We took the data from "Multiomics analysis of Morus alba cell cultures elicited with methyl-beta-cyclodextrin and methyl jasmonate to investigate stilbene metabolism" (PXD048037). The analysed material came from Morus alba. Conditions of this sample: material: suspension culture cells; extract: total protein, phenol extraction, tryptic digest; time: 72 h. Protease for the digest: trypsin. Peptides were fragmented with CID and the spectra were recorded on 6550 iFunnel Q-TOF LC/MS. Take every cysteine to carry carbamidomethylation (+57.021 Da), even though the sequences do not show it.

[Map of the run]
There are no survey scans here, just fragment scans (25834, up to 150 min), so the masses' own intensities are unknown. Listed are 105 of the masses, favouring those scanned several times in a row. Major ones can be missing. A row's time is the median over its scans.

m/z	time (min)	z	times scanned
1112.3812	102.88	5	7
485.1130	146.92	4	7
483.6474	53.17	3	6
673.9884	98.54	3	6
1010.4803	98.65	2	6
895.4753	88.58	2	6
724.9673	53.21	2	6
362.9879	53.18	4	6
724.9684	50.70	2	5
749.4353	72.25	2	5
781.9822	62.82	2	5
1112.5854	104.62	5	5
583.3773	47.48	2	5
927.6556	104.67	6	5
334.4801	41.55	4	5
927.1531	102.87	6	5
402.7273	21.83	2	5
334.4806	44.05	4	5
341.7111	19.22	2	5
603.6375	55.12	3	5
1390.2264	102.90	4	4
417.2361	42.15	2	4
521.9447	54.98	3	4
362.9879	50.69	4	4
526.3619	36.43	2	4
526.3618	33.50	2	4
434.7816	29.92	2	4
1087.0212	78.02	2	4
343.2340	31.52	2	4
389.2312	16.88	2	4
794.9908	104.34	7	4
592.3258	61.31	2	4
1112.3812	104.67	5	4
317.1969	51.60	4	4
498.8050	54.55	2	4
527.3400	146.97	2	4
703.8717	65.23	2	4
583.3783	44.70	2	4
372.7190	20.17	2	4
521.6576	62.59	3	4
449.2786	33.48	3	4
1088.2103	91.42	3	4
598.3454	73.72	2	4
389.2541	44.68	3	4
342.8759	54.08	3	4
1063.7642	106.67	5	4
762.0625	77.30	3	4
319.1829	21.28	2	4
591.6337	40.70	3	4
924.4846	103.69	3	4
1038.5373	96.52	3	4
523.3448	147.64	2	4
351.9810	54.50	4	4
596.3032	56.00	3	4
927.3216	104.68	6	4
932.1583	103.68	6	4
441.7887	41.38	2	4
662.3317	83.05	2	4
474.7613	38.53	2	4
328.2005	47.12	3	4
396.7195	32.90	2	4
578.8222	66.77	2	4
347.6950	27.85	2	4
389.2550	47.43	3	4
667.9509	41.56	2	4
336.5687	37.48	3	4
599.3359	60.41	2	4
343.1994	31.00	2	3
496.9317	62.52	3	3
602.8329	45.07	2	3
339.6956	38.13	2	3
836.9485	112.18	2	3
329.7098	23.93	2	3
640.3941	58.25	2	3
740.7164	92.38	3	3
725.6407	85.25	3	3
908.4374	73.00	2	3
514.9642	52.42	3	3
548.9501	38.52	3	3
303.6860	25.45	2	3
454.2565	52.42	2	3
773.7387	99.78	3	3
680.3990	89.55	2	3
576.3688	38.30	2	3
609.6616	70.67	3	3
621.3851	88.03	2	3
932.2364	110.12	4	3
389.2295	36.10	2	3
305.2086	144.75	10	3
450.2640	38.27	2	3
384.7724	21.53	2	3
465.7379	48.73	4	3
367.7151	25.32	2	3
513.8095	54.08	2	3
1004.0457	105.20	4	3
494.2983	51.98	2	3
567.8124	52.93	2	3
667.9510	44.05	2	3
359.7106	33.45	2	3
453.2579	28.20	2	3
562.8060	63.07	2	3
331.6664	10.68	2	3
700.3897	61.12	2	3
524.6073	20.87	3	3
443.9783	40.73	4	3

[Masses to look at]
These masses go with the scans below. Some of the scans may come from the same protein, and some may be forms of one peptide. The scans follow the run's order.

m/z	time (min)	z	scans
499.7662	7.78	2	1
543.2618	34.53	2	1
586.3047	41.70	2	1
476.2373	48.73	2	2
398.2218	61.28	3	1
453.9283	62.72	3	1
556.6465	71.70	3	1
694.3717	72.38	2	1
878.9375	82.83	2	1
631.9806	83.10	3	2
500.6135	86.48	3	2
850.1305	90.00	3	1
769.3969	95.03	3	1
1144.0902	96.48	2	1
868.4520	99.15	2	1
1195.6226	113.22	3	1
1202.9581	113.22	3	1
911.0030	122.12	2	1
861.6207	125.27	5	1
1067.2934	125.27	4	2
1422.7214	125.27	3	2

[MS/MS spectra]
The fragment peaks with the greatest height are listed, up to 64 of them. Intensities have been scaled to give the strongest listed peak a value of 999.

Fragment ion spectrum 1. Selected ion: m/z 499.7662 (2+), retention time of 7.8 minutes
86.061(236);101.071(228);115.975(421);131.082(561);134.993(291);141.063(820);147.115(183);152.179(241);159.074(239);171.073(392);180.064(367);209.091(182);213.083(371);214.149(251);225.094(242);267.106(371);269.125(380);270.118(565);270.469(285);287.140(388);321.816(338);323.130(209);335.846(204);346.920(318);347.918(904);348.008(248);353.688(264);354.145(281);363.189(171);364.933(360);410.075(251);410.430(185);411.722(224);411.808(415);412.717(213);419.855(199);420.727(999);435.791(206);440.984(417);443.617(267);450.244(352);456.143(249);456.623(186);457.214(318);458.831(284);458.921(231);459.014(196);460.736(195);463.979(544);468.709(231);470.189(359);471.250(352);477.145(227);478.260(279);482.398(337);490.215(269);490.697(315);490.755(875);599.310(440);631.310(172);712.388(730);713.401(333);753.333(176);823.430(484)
Fragment matches: 147.115 y1 | 363.189 y3 | 599.310 y5 | 712.388 y6 | 420.727 y7++ | 471.250 y8++ | 159.074 b2 | 287.140 b3 | 823.430 y7-NH3 | 411.722 y7-H2O++ | 141.063 b2-H2O | 269.125 b3-H2O | 131.082 a2 | 490.755 p-H2O++ | 101.071 immonium Q
Suggested sequence: GTQLVHSEK
Conf.: 0.99
Protein: glutathione transferase (L484_009076, W9QLQ7, Morus notabilis)

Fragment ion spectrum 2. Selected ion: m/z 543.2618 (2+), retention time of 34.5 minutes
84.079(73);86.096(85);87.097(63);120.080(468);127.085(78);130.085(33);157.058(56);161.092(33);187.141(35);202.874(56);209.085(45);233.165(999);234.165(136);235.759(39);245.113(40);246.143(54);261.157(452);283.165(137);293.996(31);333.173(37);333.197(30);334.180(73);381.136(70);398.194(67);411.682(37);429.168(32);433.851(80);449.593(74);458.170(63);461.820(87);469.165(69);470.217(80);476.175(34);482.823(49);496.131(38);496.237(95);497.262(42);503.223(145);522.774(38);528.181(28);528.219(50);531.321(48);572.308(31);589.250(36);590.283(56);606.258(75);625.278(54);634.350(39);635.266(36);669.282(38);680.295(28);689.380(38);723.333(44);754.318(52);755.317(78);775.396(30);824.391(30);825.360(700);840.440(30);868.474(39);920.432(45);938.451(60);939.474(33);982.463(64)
Fragment matches: 333.173 y3 | 496.237 y4 | 625.278 y5 | 754.318 y6 | 825.360 y7 | 938.451 y8 | 261.157 b2 | 590.283 b5 | 824.391 b7 | 130.085 y1-NH3 | 245.113 y2-NH3 | 920.432 y8-H2O | 233.165 a2 | 86.096 immonium L/I | 120.080 immonium F
Suggested sequence: FIAEEYADK
Conf.: 0.99
Protein: glutathione transferase (L484_009076, W9QLQ7, Morus notabilis)

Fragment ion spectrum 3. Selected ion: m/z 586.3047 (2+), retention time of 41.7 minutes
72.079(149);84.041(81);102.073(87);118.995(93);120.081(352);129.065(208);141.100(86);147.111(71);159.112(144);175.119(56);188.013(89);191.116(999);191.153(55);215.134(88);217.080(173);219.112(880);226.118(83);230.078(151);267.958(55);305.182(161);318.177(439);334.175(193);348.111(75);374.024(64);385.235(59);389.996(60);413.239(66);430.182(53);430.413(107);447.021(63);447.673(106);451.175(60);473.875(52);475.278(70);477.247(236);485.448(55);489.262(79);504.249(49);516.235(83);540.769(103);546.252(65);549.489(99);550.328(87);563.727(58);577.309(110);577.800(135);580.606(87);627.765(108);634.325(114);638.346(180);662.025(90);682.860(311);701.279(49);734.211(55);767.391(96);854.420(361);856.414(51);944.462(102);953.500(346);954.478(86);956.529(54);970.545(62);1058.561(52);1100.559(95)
Fragment matches: 147.111 y1 | 305.182 y3 | 475.278 y5 | 638.346 y6 | 767.391 y7 | 854.420 y8 | 953.500 y9 | 477.247 y9++ | 1100.559 y10 | 219.112 b2 | 318.177 b3 | 516.235 b5-H2O | 191.116 a2 | 217.080 internal-SE | 334.175 internal-FVS | 72.079 immonium V | 120.081 immonium F
Suggested sequence: AFVSEYAVTGK
Conf.: 0.99
Protein: non-reducing end alpha-L-arabinofuranosidase (L484_027934, W9SI03, Morus notabilis)

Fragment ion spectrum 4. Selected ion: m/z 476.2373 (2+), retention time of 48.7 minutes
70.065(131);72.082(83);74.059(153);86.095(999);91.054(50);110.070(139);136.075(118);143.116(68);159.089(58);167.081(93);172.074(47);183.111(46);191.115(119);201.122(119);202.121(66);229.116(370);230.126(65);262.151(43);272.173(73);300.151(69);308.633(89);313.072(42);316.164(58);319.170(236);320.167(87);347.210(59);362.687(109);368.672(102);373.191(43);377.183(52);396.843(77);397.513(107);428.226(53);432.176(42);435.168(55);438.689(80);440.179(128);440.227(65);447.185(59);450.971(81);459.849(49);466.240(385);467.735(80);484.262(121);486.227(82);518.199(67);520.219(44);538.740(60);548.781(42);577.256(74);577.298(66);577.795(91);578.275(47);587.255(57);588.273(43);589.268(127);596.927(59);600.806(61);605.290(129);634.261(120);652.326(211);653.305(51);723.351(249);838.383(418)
Fragment matches: 262.151 y2 | 319.170 y3 | 466.240 y4 | 652.326 y5 | 723.351 y6 | 838.383 y7 | 229.116 b2 | 300.151 b3 | 486.227 b4 | 201.122 a2 | 520.219 internal-DAWF | 86.095 immonium L/I | 159.089 immonium W
Suggested sequence: IDAWFGSR
Conf.: 0.99
Protein: 60S ribosomal protein L9 (L484_000672, W9SMP3, Morus notabilis)

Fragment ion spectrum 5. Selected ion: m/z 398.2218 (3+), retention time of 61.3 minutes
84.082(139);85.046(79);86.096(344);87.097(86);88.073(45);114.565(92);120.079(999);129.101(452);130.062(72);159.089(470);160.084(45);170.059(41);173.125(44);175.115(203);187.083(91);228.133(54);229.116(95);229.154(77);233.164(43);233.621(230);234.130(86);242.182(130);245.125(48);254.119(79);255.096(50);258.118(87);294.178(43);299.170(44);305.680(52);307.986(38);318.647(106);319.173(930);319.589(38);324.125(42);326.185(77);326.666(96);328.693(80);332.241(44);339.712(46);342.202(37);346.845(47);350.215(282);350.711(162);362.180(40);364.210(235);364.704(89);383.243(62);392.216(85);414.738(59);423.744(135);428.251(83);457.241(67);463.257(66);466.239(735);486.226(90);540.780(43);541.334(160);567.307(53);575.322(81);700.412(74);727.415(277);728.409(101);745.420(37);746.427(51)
Compared with scan 4, this peptide measures about 241.18 Da heavier. Recurring here: that scan's y3 and y4. Shifted by that mass: that scan's b3 to 541.334 (b5 here), b4 to 727.415 (b6 here).
Fragment matches: 319.173 y3 | 466.239 y4 | 233.621 y4++ | 326.666 y5++ | 362.180 y6++ | 242.182 b2 | 541.334 b5 | 727.415 b6 | 364.210 b6++ | 245.125 y2-NH3 | 457.241 b8-H2O++ | 392.216 p-H2O+++ | 229.116 internal-ID | 428.251 internal-KIDA | 86.096 immonium L/I | 120.079 immonium F | 159.089 immonium W
Suggested sequence: LKIDAWFGSR
Conf.: 0.99
Protein: 60S ribosomal protein L9 (L484_000672, W9SMP3, Morus notabilis)

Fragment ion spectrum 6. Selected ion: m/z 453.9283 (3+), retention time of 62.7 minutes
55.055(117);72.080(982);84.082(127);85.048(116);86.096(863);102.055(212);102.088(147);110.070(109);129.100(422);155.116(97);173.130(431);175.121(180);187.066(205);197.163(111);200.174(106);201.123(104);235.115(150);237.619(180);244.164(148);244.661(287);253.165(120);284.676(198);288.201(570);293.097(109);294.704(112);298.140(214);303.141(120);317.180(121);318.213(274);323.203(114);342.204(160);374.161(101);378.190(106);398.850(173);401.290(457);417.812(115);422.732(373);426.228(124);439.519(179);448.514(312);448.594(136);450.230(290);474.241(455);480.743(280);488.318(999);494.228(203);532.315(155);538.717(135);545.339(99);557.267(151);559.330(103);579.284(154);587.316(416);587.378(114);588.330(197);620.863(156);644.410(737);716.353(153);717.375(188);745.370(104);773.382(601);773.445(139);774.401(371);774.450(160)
Fragment matches: 175.121 y1 | 288.201 y2 | 401.290 y3 | 488.318 y4 | 244.661 y4++ | 587.378 y5 | 644.410 y6 | 773.445 y7 | 474.241 b4 | 237.619 b4++ | 587.316 b5 | 716.353 b6 | 773.382 b7 | 378.190 b7-H2O++ | 200.174 a2 | 201.123 internal-SI | 72.080 immonium V | 84.082 immonium K-NH3 | 86.096 immonium L/I | 102.055 immonium E
Suggested sequence: KVDMLEGVSIIR
Conf.: 0.99
Protein: a variant or close relative of 60S ribosomal protein L9 (L484_000672, W9SMP3, Morus notabilis)

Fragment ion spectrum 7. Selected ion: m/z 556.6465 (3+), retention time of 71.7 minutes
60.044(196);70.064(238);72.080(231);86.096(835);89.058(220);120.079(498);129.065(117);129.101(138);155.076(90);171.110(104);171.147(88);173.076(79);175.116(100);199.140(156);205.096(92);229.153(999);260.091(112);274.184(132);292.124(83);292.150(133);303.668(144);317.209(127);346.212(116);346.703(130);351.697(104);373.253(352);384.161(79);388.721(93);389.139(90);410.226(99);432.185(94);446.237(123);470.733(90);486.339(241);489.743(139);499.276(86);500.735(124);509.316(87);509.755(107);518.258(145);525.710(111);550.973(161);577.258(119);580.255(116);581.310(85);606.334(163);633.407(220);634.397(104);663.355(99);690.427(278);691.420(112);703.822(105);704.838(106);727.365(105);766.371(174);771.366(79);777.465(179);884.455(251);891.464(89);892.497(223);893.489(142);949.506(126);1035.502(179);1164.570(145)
Fragment matches: 175.116 y1 | 274.184 y2 | 373.253 y3 | 486.339 y4 | 633.407 y5 | 317.209 y5++ | 690.427 y6 | 777.465 y7 | 892.497 y8 | 949.506 y9 | 171.110 b2 | 606.334 b6 | 303.668 b6++ | 388.721 b8++ | 891.464 b9 | 446.237 b9++ | 1035.502 b11 | 518.258 b11++ | 351.697 b7-NH3++ | 509.755 b11-NH3++ | 1164.570 b12-H2O | 550.973 p-NH3+++ | 205.096 internal-GF | 60.044 immonium S | 72.080 immonium V | 86.096 immonium L/I | 120.079 immonium F
Suggested sequence: GLHAINLGDSGFIVVR
Conf.: 0.99
Protein: Protein phosphatase (L484_009052, W9RJ97, Morus notabilis)

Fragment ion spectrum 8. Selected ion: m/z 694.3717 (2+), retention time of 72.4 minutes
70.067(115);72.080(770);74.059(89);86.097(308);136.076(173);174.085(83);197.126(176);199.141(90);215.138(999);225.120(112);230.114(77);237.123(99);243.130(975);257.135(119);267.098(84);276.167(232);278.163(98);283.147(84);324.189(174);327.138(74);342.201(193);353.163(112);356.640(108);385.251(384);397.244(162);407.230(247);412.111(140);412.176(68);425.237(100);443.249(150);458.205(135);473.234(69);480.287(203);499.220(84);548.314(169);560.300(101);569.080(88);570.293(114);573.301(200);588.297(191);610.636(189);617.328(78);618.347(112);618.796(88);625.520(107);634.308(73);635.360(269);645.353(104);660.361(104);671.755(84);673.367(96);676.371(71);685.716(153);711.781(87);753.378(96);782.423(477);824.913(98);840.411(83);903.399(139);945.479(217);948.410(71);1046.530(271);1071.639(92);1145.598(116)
Fragment matches: 385.251 y3 | 548.314 y4 | 635.360 y5 | 782.423 y6 | 945.479 y7 | 1046.530 y8 | 1145.598 y9 | 573.301 y9++ | 243.130 b2 | 342.201 b3 | 443.249 b4 | 753.378 b6 | 840.411 b7 | 225.120 b2-H2O | 324.189 b3-H2O | 425.237 b4-H2O | 588.297 b5-H2O | 215.138 a2 | 499.220 internal-TYFS | 70.067 immonium P | 72.080 immonium V | 74.059 immonium T | 86.097 immonium L/I | 136.076 immonium Y
Suggested sequence: EIVTYFSYPLR
Conf.: 0.99
Protein: Naringenin,2-oxoglutarate 3-dioxygenase (F3H, A0A1D8KVT4, Morus alba)

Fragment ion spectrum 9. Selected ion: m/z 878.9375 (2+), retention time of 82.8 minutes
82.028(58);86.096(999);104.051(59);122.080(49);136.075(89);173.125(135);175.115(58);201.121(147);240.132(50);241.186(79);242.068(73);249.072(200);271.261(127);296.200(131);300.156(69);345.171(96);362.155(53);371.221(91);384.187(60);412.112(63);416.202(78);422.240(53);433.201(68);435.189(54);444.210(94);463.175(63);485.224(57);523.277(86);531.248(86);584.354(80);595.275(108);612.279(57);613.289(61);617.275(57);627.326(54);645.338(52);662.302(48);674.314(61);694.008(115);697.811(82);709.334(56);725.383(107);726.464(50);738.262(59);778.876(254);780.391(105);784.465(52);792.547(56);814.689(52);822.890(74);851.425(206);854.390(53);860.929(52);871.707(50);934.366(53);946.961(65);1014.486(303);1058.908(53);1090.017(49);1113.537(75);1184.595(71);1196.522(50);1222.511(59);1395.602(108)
Fragment matches: 175.115 y1 | 709.334 y5 | 780.391 y6 | 851.425 y7 | 1014.486 y8 | 1113.537 y9 | 1184.595 y10 | 778.876 y14++ | 201.121 b2 | 371.221 b4 | 296.200 b3-H2O | 725.383 b8-H2O | 173.125 a2 | 86.096 immonium L/I | 136.075 immonium Y
Suggested sequence: ISIGSDAVYAAEEYLR
Conf.: 0.90
Protein: Imidazole glycerol phosphate synthase hisHF (L484_008077, W9R2X5, Morus notabilis)

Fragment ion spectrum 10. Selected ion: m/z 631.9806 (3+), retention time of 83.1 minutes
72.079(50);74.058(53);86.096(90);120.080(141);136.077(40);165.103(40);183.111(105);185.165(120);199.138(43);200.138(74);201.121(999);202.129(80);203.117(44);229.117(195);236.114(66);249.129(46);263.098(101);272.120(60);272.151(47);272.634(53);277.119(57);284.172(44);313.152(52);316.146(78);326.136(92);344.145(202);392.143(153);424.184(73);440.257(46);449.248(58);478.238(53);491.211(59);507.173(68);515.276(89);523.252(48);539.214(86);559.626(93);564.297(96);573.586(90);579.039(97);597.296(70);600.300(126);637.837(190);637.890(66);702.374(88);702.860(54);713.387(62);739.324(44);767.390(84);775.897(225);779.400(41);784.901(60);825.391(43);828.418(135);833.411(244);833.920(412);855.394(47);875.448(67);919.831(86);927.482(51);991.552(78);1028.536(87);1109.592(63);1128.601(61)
Fragment matches: 284.172 y2 | 600.300 y6 | 713.387 y7 | 828.418 y8 | 927.482 y9 | 1028.536 y10 | 564.297 y11++ | 637.837 y12++ | 702.374 y13++ | 775.897 y14++ | 833.411 y15++ | 229.117 b2 | 344.145 b3 | 491.211 b4 | 1109.592 y11-H2O | 767.390 y14-NH3++ | 326.136 b3-H2O | 201.121 a2 | 316.146 a3 | 277.119 internal-FE | 392.143 internal-DFE | 424.184 internal-FEF | 523.252 internal-FEFV | 539.214 internal-DFEF | 72.079 immonium V | 74.058 immonium T | 86.096 immonium L/I | 120.080 immonium F | 833.920 y15++ M+1
Suggested sequence: DLDFEFVTVDLSTGAHK
Conf.: 0.99
Protein: glutathione transferase (L484_009076, W9QLQ7, Morus notabilis)

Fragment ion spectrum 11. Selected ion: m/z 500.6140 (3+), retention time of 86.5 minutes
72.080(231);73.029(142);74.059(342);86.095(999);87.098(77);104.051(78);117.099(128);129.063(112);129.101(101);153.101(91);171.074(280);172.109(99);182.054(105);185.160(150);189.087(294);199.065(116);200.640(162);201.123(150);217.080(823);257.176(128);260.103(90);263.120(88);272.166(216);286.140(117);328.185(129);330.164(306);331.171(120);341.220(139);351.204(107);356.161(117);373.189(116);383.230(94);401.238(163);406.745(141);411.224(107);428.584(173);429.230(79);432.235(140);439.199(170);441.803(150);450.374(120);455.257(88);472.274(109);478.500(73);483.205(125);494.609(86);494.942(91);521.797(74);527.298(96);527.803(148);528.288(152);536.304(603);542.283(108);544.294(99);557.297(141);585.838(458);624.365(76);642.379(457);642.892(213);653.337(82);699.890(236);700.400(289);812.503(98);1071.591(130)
Fragment matches: 200.640 y3++ | 257.176 y4++ | 812.503 y7 | 406.745 y7++ | 472.274 y8++ | 1071.591 y9 | 536.304 y9++ | 585.838 y10++ | 642.379 y11++ | 428.584 y11+++ | 699.890 y12++ | 217.080 b2 | 330.164 b3 | 429.230 b4 | 557.297 b5 | 527.298 y9-H2O++ | 411.224 b4-H2O | 74.059 a1 | 189.087 a2 | 401.238 a4 | 494.609 p-H2O+++ | 494.942 p-NH3+++ | 328.185 internal-DLV | 341.220 internal-LVQ | 373.189 internal-QML | 72.080 immonium V | 86.095 immonium L/I | 104.051 immonium M | 87.098 immonium L/I M+1
Suggested sequence: TDLVQMLADLKPR
Conf.: 0.99
Protein: non-reducing end alpha-L-arabinofuranosidase (L484_027934, W9SI03, Morus notabilis)

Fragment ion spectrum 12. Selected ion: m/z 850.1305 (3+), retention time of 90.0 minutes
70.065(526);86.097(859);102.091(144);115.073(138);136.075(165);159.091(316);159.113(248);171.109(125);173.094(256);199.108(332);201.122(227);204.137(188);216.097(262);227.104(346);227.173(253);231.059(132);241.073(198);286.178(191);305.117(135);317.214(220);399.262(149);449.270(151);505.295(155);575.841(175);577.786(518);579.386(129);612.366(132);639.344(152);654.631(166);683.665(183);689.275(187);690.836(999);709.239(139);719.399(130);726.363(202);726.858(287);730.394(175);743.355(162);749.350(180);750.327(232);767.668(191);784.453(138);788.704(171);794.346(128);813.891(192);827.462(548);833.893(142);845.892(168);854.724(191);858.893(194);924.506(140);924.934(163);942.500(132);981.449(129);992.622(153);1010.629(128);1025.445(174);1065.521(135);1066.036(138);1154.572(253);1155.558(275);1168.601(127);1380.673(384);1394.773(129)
Fragment matches: 317.214 y3 | 159.113 y3++ | 827.462 y8 | 942.500 y9 | 1154.572 y11 | 577.786 y11++ | 1380.673 y13 | 690.836 y13++ | 726.363 y14++ | 173.094 b2 | 286.178 b3 | 399.262 b4 | 784.453 b8 | 1010.629 b10 | 1394.773 b14 | 201.122 y2-NH3 | 992.622 b10-H2O | 199.108 internal-PE-CO | 227.104 internal-PE | 70.065 immonium P | 86.097 immonium L/I | 726.858 y14++ M+1
Suggested sequence: TALLSVQALLSAPEPDDPQDAVVAK
Conf.: 0.90
Protein: E2 ubiquitin-conjugating enzyme (L484_008835, W9RHB5, Morus notabilis)

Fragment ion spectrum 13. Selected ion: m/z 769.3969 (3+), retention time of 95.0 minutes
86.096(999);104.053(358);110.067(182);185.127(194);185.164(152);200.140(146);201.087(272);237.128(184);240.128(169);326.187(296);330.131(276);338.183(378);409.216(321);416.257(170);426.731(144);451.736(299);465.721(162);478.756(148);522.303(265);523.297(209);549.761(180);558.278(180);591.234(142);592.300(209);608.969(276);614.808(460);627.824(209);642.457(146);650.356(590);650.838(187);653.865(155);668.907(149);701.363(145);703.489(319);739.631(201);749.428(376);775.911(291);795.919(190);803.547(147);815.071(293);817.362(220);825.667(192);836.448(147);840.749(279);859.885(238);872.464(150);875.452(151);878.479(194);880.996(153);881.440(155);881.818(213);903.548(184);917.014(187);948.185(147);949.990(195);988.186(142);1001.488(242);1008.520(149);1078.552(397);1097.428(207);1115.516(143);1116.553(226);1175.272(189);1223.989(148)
Fragment matches: 338.183 y2 | 409.216 y3 | 522.303 y4 | 650.356 y5 | 749.428 y6 | 878.479 y7 | 1078.552 y9 | 817.362 b7 | 465.721 b8++ | 1001.488 b9 | 1115.516 b10 | 558.278 b10++ | 614.808 b11++ | 549.761 b10-NH3++ | 330.131 internal-AEE | 86.096 immonium L/I | 104.053 immonium M
Suggested sequence: SFSHMLNLANLAEEVQIAYR
Conf.: 0.99
Protein: phosphoenolpyruvate carboxylase (L484_010342, W9RNP2, Morus notabilis)

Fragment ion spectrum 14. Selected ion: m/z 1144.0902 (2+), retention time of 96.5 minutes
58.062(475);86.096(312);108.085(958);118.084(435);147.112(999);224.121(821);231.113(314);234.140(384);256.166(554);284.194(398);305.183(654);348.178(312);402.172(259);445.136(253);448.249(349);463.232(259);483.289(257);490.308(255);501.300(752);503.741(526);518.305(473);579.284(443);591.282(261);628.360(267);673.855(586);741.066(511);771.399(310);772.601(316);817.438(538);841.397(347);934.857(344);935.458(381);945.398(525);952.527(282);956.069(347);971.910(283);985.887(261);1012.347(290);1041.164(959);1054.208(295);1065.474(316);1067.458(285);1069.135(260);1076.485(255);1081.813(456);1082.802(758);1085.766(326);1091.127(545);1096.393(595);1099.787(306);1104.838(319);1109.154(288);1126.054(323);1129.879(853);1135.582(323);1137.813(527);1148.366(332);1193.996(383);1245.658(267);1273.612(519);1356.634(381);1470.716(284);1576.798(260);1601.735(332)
Fragment matches: 147.112 y1 | 305.183 y3 | 501.300 y5 | 1470.716 y13 | 256.166 b3 | 518.305 b5 | 1245.658 b11 | 483.289 y5-H2O | 1135.582 p-NH3++ | 86.096 immonium L/I
Suggested sequence: AALYVWLEVEAHQFEPVASK
Conf.: 0.90
Protein: glutathione transferase (L484_009076, W9QLQ7, Morus notabilis)

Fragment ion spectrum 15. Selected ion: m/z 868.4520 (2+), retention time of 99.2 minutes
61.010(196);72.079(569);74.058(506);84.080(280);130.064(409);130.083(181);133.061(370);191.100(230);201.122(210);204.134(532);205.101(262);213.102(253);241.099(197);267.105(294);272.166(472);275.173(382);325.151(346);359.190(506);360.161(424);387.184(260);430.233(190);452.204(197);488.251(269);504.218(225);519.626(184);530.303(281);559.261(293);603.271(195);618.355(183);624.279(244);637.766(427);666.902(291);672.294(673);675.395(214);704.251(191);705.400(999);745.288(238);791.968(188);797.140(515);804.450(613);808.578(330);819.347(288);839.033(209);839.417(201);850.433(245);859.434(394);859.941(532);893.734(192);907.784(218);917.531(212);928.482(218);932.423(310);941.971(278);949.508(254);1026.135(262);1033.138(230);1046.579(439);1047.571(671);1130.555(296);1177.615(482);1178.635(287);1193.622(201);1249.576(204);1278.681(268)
Fragment matches: 204.134 y2 | 275.173 y3 | 618.355 y6 | 705.400 y7 | 804.450 y8 | 917.531 y9 | 1046.579 y10 | 1177.615 y11 | 1278.681 y12 | 201.122 b2 | 387.184 b4 | 559.261 b6 | 819.347 b8 | 932.423 b9 | 1249.576 b12 | 130.083 y1-NH3 | 672.294 b7-H2O | 359.190 a4 | 859.434 p-H2O++ | 859.941 p-NH3++ | 72.079 immonium V | 84.080 immonium K-NH3
Suggested sequence: VTDAATMEIVSMVLAGK
Conf.: 0.99
Protein: acetylglutamate kinase (L484_014915, W9QZE4, Morus notabilis)

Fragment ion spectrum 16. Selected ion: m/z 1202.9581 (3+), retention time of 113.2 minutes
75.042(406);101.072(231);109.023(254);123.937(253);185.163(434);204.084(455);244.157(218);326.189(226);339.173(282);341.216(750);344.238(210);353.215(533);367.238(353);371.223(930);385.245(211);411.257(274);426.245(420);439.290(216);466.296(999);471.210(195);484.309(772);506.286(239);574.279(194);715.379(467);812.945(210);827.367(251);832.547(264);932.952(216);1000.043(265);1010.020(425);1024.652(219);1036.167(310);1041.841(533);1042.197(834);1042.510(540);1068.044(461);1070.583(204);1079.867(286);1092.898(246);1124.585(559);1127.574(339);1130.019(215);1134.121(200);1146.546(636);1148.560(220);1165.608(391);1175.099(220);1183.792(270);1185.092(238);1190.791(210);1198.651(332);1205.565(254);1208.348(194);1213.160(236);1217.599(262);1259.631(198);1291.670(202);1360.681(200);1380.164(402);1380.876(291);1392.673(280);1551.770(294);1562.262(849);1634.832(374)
Fragment matches: 341.216 y3 | 1146.546 y10 | 1259.631 y11 | 1360.681 y12 | 1380.164 y25++ | 1562.262 y29++ | 371.223 b4 | 484.309 b5 | 353.215 b4-H2O | 466.296 b5-H2O | 185.163 a2 | 101.072 immonium Q
Suggested sequence: LVGTIPGPIGTPYEGGVFQIDITLPDGYPFEPPK plus a sodium ion in place of a proton (+21.982 Da), site not determined
Conf.: 0.40
Protein: E2 ubiquitin-conjugating enzyme (L484_008835, W9RHB5, Morus notabilis), if the peptide is right

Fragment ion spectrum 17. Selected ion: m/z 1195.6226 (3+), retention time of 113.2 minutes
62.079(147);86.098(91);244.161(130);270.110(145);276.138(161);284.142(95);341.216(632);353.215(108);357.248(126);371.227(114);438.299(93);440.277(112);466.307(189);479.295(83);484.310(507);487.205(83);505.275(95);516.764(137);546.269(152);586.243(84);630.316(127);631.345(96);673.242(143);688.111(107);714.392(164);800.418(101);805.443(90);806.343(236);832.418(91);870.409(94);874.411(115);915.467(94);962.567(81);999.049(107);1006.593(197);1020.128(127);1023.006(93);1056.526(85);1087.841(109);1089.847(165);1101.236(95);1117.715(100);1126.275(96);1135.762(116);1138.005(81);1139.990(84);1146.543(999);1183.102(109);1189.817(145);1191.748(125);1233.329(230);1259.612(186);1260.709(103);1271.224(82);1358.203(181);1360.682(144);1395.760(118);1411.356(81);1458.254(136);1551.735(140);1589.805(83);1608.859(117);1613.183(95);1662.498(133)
Fragment matches: 341.216 y3 | 714.392 y6 | 1146.543 y10 | 1259.612 y11 | 630.316 y11++ | 1360.682 y12 | 915.467 y16++ | 371.227 b4 | 484.310 b5 | 1006.593 b11 | 1395.760 b14 | 1608.859 b17 | 353.215 b4-H2O | 466.307 b5-H2O | 270.110 internal-PDG | 86.098 immonium L/I
Suggested sequence: LVGTIPGPIGTPYEGGVFQIDITLPDGYPFEPPK
Conf.: 0.90
Protein: E2 ubiquitin-conjugating enzyme (L484_008835, W9RHB5, Morus notabilis)

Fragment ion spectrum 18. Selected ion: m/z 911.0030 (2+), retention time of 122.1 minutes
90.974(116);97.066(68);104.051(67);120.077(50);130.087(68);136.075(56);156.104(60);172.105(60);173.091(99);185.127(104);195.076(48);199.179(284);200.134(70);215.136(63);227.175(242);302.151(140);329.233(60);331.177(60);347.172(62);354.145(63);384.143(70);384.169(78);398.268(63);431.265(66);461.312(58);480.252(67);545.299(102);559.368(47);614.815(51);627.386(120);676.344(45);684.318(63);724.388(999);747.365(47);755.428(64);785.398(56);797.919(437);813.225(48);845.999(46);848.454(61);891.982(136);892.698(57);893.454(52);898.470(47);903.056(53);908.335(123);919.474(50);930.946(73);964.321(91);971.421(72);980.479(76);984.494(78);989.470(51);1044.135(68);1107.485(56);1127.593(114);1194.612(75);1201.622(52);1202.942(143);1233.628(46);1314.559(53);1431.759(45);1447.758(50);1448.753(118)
Fragment matches: 848.454 y8 | 1194.612 y12 | 1447.758 y15 | 724.388 y15++ | 797.919 y16++ | 227.175 b2 | 627.386 b6 | 130.087 y1-NH3 | 199.179 a2 | 302.151 internal-FPG | 347.172 internal-GAFA | 104.051 immonium M
Suggested sequence: LIFPGVGAFAAAMDVLTK
Conf.: 0.90
Protein: Imidazole glycerol phosphate synthase hisHF (L484_008077, W9R2X5, Morus notabilis)

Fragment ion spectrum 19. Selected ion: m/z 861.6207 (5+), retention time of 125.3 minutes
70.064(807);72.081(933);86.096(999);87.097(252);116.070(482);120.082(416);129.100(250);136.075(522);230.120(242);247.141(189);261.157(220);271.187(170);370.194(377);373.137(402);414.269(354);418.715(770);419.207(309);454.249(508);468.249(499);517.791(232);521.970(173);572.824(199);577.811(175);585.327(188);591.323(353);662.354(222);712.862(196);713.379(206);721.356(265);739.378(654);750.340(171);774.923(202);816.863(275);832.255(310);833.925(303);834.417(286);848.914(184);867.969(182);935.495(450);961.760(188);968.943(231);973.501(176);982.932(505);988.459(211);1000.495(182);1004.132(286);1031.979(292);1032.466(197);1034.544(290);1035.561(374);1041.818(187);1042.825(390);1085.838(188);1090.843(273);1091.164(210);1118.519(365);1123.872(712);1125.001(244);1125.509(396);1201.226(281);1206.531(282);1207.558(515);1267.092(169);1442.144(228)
Fragment matches: 414.269 y4 | 816.863 y15++ | 988.459 y18++ | 1031.979 y19++ | 1125.001 y21++ | 1206.531 y22++ | 739.378 b7 | 370.194 b7++ | 418.715 b8++ | 935.495 b9 | 468.249 b9++ | 1034.544 b10 | 517.791 b10++ | 591.323 b11++ | 833.925 b15++ | 721.356 b7-H2O | 247.141 internal-VF | 261.157 internal-FL | 373.137 internal-ENE | 70.064 immonium P | 72.081 immonium V | 86.096 immonium L/I | 120.082 immonium F | 136.075 immonium Y | 1125.509 y21++ M+1
Suggested sequence: AAIRDPDPVVFLENELLYGESFPVSAEALDSSFCLPIGK and a calcium ion in place of two protons (+37.947 Da), position not fixed by the fragments
Conf.: 0.40
Protein: Pyruvate dehydrogenase E1 component subunit beta (L484_017496, W9QLC8, Morus notabilis), if the peptide is right

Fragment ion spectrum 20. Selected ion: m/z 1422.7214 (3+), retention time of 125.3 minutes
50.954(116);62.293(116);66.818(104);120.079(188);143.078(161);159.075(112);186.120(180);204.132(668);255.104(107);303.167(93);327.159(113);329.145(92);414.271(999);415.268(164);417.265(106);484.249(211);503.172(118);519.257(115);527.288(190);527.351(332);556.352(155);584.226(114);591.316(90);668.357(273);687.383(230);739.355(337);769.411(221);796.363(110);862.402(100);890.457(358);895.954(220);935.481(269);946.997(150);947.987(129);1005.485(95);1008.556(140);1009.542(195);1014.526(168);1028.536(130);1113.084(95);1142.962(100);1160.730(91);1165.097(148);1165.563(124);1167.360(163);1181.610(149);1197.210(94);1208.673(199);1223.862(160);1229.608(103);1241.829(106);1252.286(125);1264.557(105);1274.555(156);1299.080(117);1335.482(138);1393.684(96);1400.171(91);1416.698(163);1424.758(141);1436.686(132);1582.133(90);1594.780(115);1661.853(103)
Fragment matches: 204.132 y2 | 414.271 y4 | 527.351 y5 | 687.383 y6 | 1436.686 y13 | 1594.780 y15 | 895.954 y17++ | 143.078 b2 | 527.288 b5 | 739.355 b7 | 935.481 b9 | 1181.610 b11 | 591.316 b11++ | 769.411 b14++ | 890.457 b16++ | 946.997 b17++ | 1028.536 b18++ | 1165.097 b21++ | 1229.608 b22-H2O++ | 1416.698 p-H2O+++ | 159.075 internal-SA | 120.079 immonium F
Suggested sequence: AAIRDPDPVVFLENELLYGESFPVSAEALDSSFCLPIGK
Conf.: 0.90
Protein: Pyruvate dehydrogenase E1 component subunit beta (L484_017496, W9QLC8, Morus notabilis)

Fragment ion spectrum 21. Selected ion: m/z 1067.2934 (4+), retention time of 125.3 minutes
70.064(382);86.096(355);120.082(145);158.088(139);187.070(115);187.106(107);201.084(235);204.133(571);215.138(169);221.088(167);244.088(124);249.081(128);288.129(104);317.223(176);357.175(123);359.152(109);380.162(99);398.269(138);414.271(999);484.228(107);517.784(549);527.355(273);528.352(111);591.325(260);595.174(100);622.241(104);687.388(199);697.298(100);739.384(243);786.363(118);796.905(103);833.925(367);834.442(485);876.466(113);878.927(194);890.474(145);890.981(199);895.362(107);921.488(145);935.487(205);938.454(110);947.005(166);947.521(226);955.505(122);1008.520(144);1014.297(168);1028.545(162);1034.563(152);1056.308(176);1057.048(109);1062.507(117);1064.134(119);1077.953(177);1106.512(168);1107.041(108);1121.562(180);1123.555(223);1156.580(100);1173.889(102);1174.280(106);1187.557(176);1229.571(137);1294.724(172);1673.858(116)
Same neutral mass as scan 20, in a different charge state and at about the same time. The peaks in common include scan 20's b11++, b16++, b17++, b18++, y2, y4, y5 and y6.
Fragment matches: 204.133 y2 | 317.223 y3 | 414.271 y4 | 527.355 y5 | 687.388 y6 | 834.442 y7 | 921.488 y8 | 1008.520 y9 | 1123.555 y10 | 1187.557 y22++ | 739.384 b7 | 935.487 b9 | 1034.563 b10 | 517.784 b10++ | 591.325 b11++ | 1294.724 b12 | 833.925 b15++ | 890.474 b16++ | 947.005 b17++ | 1028.545 b18++ | 1057.048 b19++ | 1121.562 b20++ | 187.106 y2-NH3 | 1106.512 y10-NH3 | 1156.580 b21-NH3++ | 187.070 internal-GE | 357.175 internal-LEN | 70.064 immonium P | 86.096 immonium L/I | 120.082 immonium F | 890.981 b16++ M+1
Suggested sequence: AAIRDPDPVVFLENELLYGESFPVSAEALDSSFCLPIGK
Conf.: 0.99
Protein: Pyruvate dehydrogenase E1 component subunit beta (L484_017496, W9QLC8, Morus notabilis)

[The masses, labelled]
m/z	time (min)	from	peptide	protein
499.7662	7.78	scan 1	GTQLVHSEK	glutathione transferase (W9QLQ7)
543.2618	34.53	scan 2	FIAEEYADK	glutathione transferase (W9QLQ7)
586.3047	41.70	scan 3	AFVSEYAVTGK	non-reducing end alpha-L-arabinofuranosidase (W9SI03)
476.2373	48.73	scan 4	IDAWFGSR	60S ribosomal protein L9 (W9SMP3)
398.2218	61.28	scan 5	LKIDAWFGSR	60S ribosomal protein L9 (W9SMP3)
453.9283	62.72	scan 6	KVDMLEGVSIIR	a variant or close relative of 60S ribosomal protein L9 (W9SMP3)
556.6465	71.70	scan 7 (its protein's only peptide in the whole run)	GLHAINLGDSGFIVVR	Protein phosphatase (W9RJ97) (rests on one peptide)
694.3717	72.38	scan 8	EIVTYFSYPLR	F3H
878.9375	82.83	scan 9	ISIGSDAVYAAEEYLR	Imidazole glycerol phosphate synthase hisHF (W9R2X5)
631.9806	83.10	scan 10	DLDFEFVTVDLSTGAHK	glutathione transferase (W9QLQ7)
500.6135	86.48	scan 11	TDLVQMLADLKPR	non-reducing end alpha-L-arabinofuranosidase (W9SI03)
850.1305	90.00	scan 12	TALLSVQALLSAPEPDDPQDAVVAK	E2 ubiquitin-conjugating enzyme (W9RHB5)
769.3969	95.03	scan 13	SFSHMLNLANLAEEVQIAYR	phosphoenolpyruvate carboxylase (W9RNP2)
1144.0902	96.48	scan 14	AALYVWLEVEAHQFEPVASK	glutathione transferase (W9QLQ7)
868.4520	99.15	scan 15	VTDAATMEIVSMVLAGK	acetylglutamate kinase (W9QZE4)
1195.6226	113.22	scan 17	LVGTIPGPIGTPYEGGVFQIDITLPDGYPFEPPK	E2 ubiquitin-conjugating enzyme (W9RHB5)
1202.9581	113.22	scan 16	LVGTIPGPIGTPYEGGVFQIDITLPDGYPFEPPK with a sodium ion in place of a proton (+21.982 Da) (unlocalised) (only a guess)	E2 ubiquitin-conjugating enzyme (W9RHB5), if the peptide is right
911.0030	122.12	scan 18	LIFPGVGAFAAAMDVLTK	Imidazole glycerol phosphate synthase hisHF (W9R2X5)
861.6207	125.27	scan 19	AAIRDPDPVVFLENELLYGESFPVSAEALDSSFCLPIGK with a calcium ion in place of two protons (+37.947 Da) (unlocalised) (only a guess)	Pyruvate dehydrogenase E1 component subunit beta (W9QLC8), if the peptide is right
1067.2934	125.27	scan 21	AAIRDPDPVVFLENELLYGESFPVSAEALDSSFCLPIGK	Pyruvate dehydrogenase E1 component subunit beta (W9QLC8)
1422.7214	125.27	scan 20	AAIRDPDPVVFLENELLYGESFPVSAEALDSSFCLPIGK	Pyruvate dehydrogenase E1 component subunit beta (W9QLC8)

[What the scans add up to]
- Scans 1, 2, 10 and 14: 4 peptides of glutathione transferase (L484_009076, W9QLQ7, Morus notabilis). These scans cover residues 26-42, 118-135 and 139-158 of its 257 residues.
- Scans 3 and 11: 2 peptides of non-reducing end alpha-L-arabinofuranosidase (L484_027934, W9SI03, Morus notabilis). These scans cover residues 246-258 and 425-435 of its 620 residues.
- Scans 4, 5 and 6: 3 peptides of 60S ribosomal protein L9 (L484_000672, W9SMP3, Morus notabilis) or of its close relatives.
- Scans 9 and 18: 2 peptides of Imidazole glycerol phosphate synthase hisHF (L484_008077, W9R2X5, Morus notabilis). These scans cover residues 217-234 and 512-527 of its 758 residues.
- Scans 12 and 17: 2 peptides of E2 ubiquitin-conjugating enzyme (L484_008835, W9RHB5, Morus notabilis). These scans cover residues 36-69 and 105-129 of its 195 residues. Scan 16 may belong here too.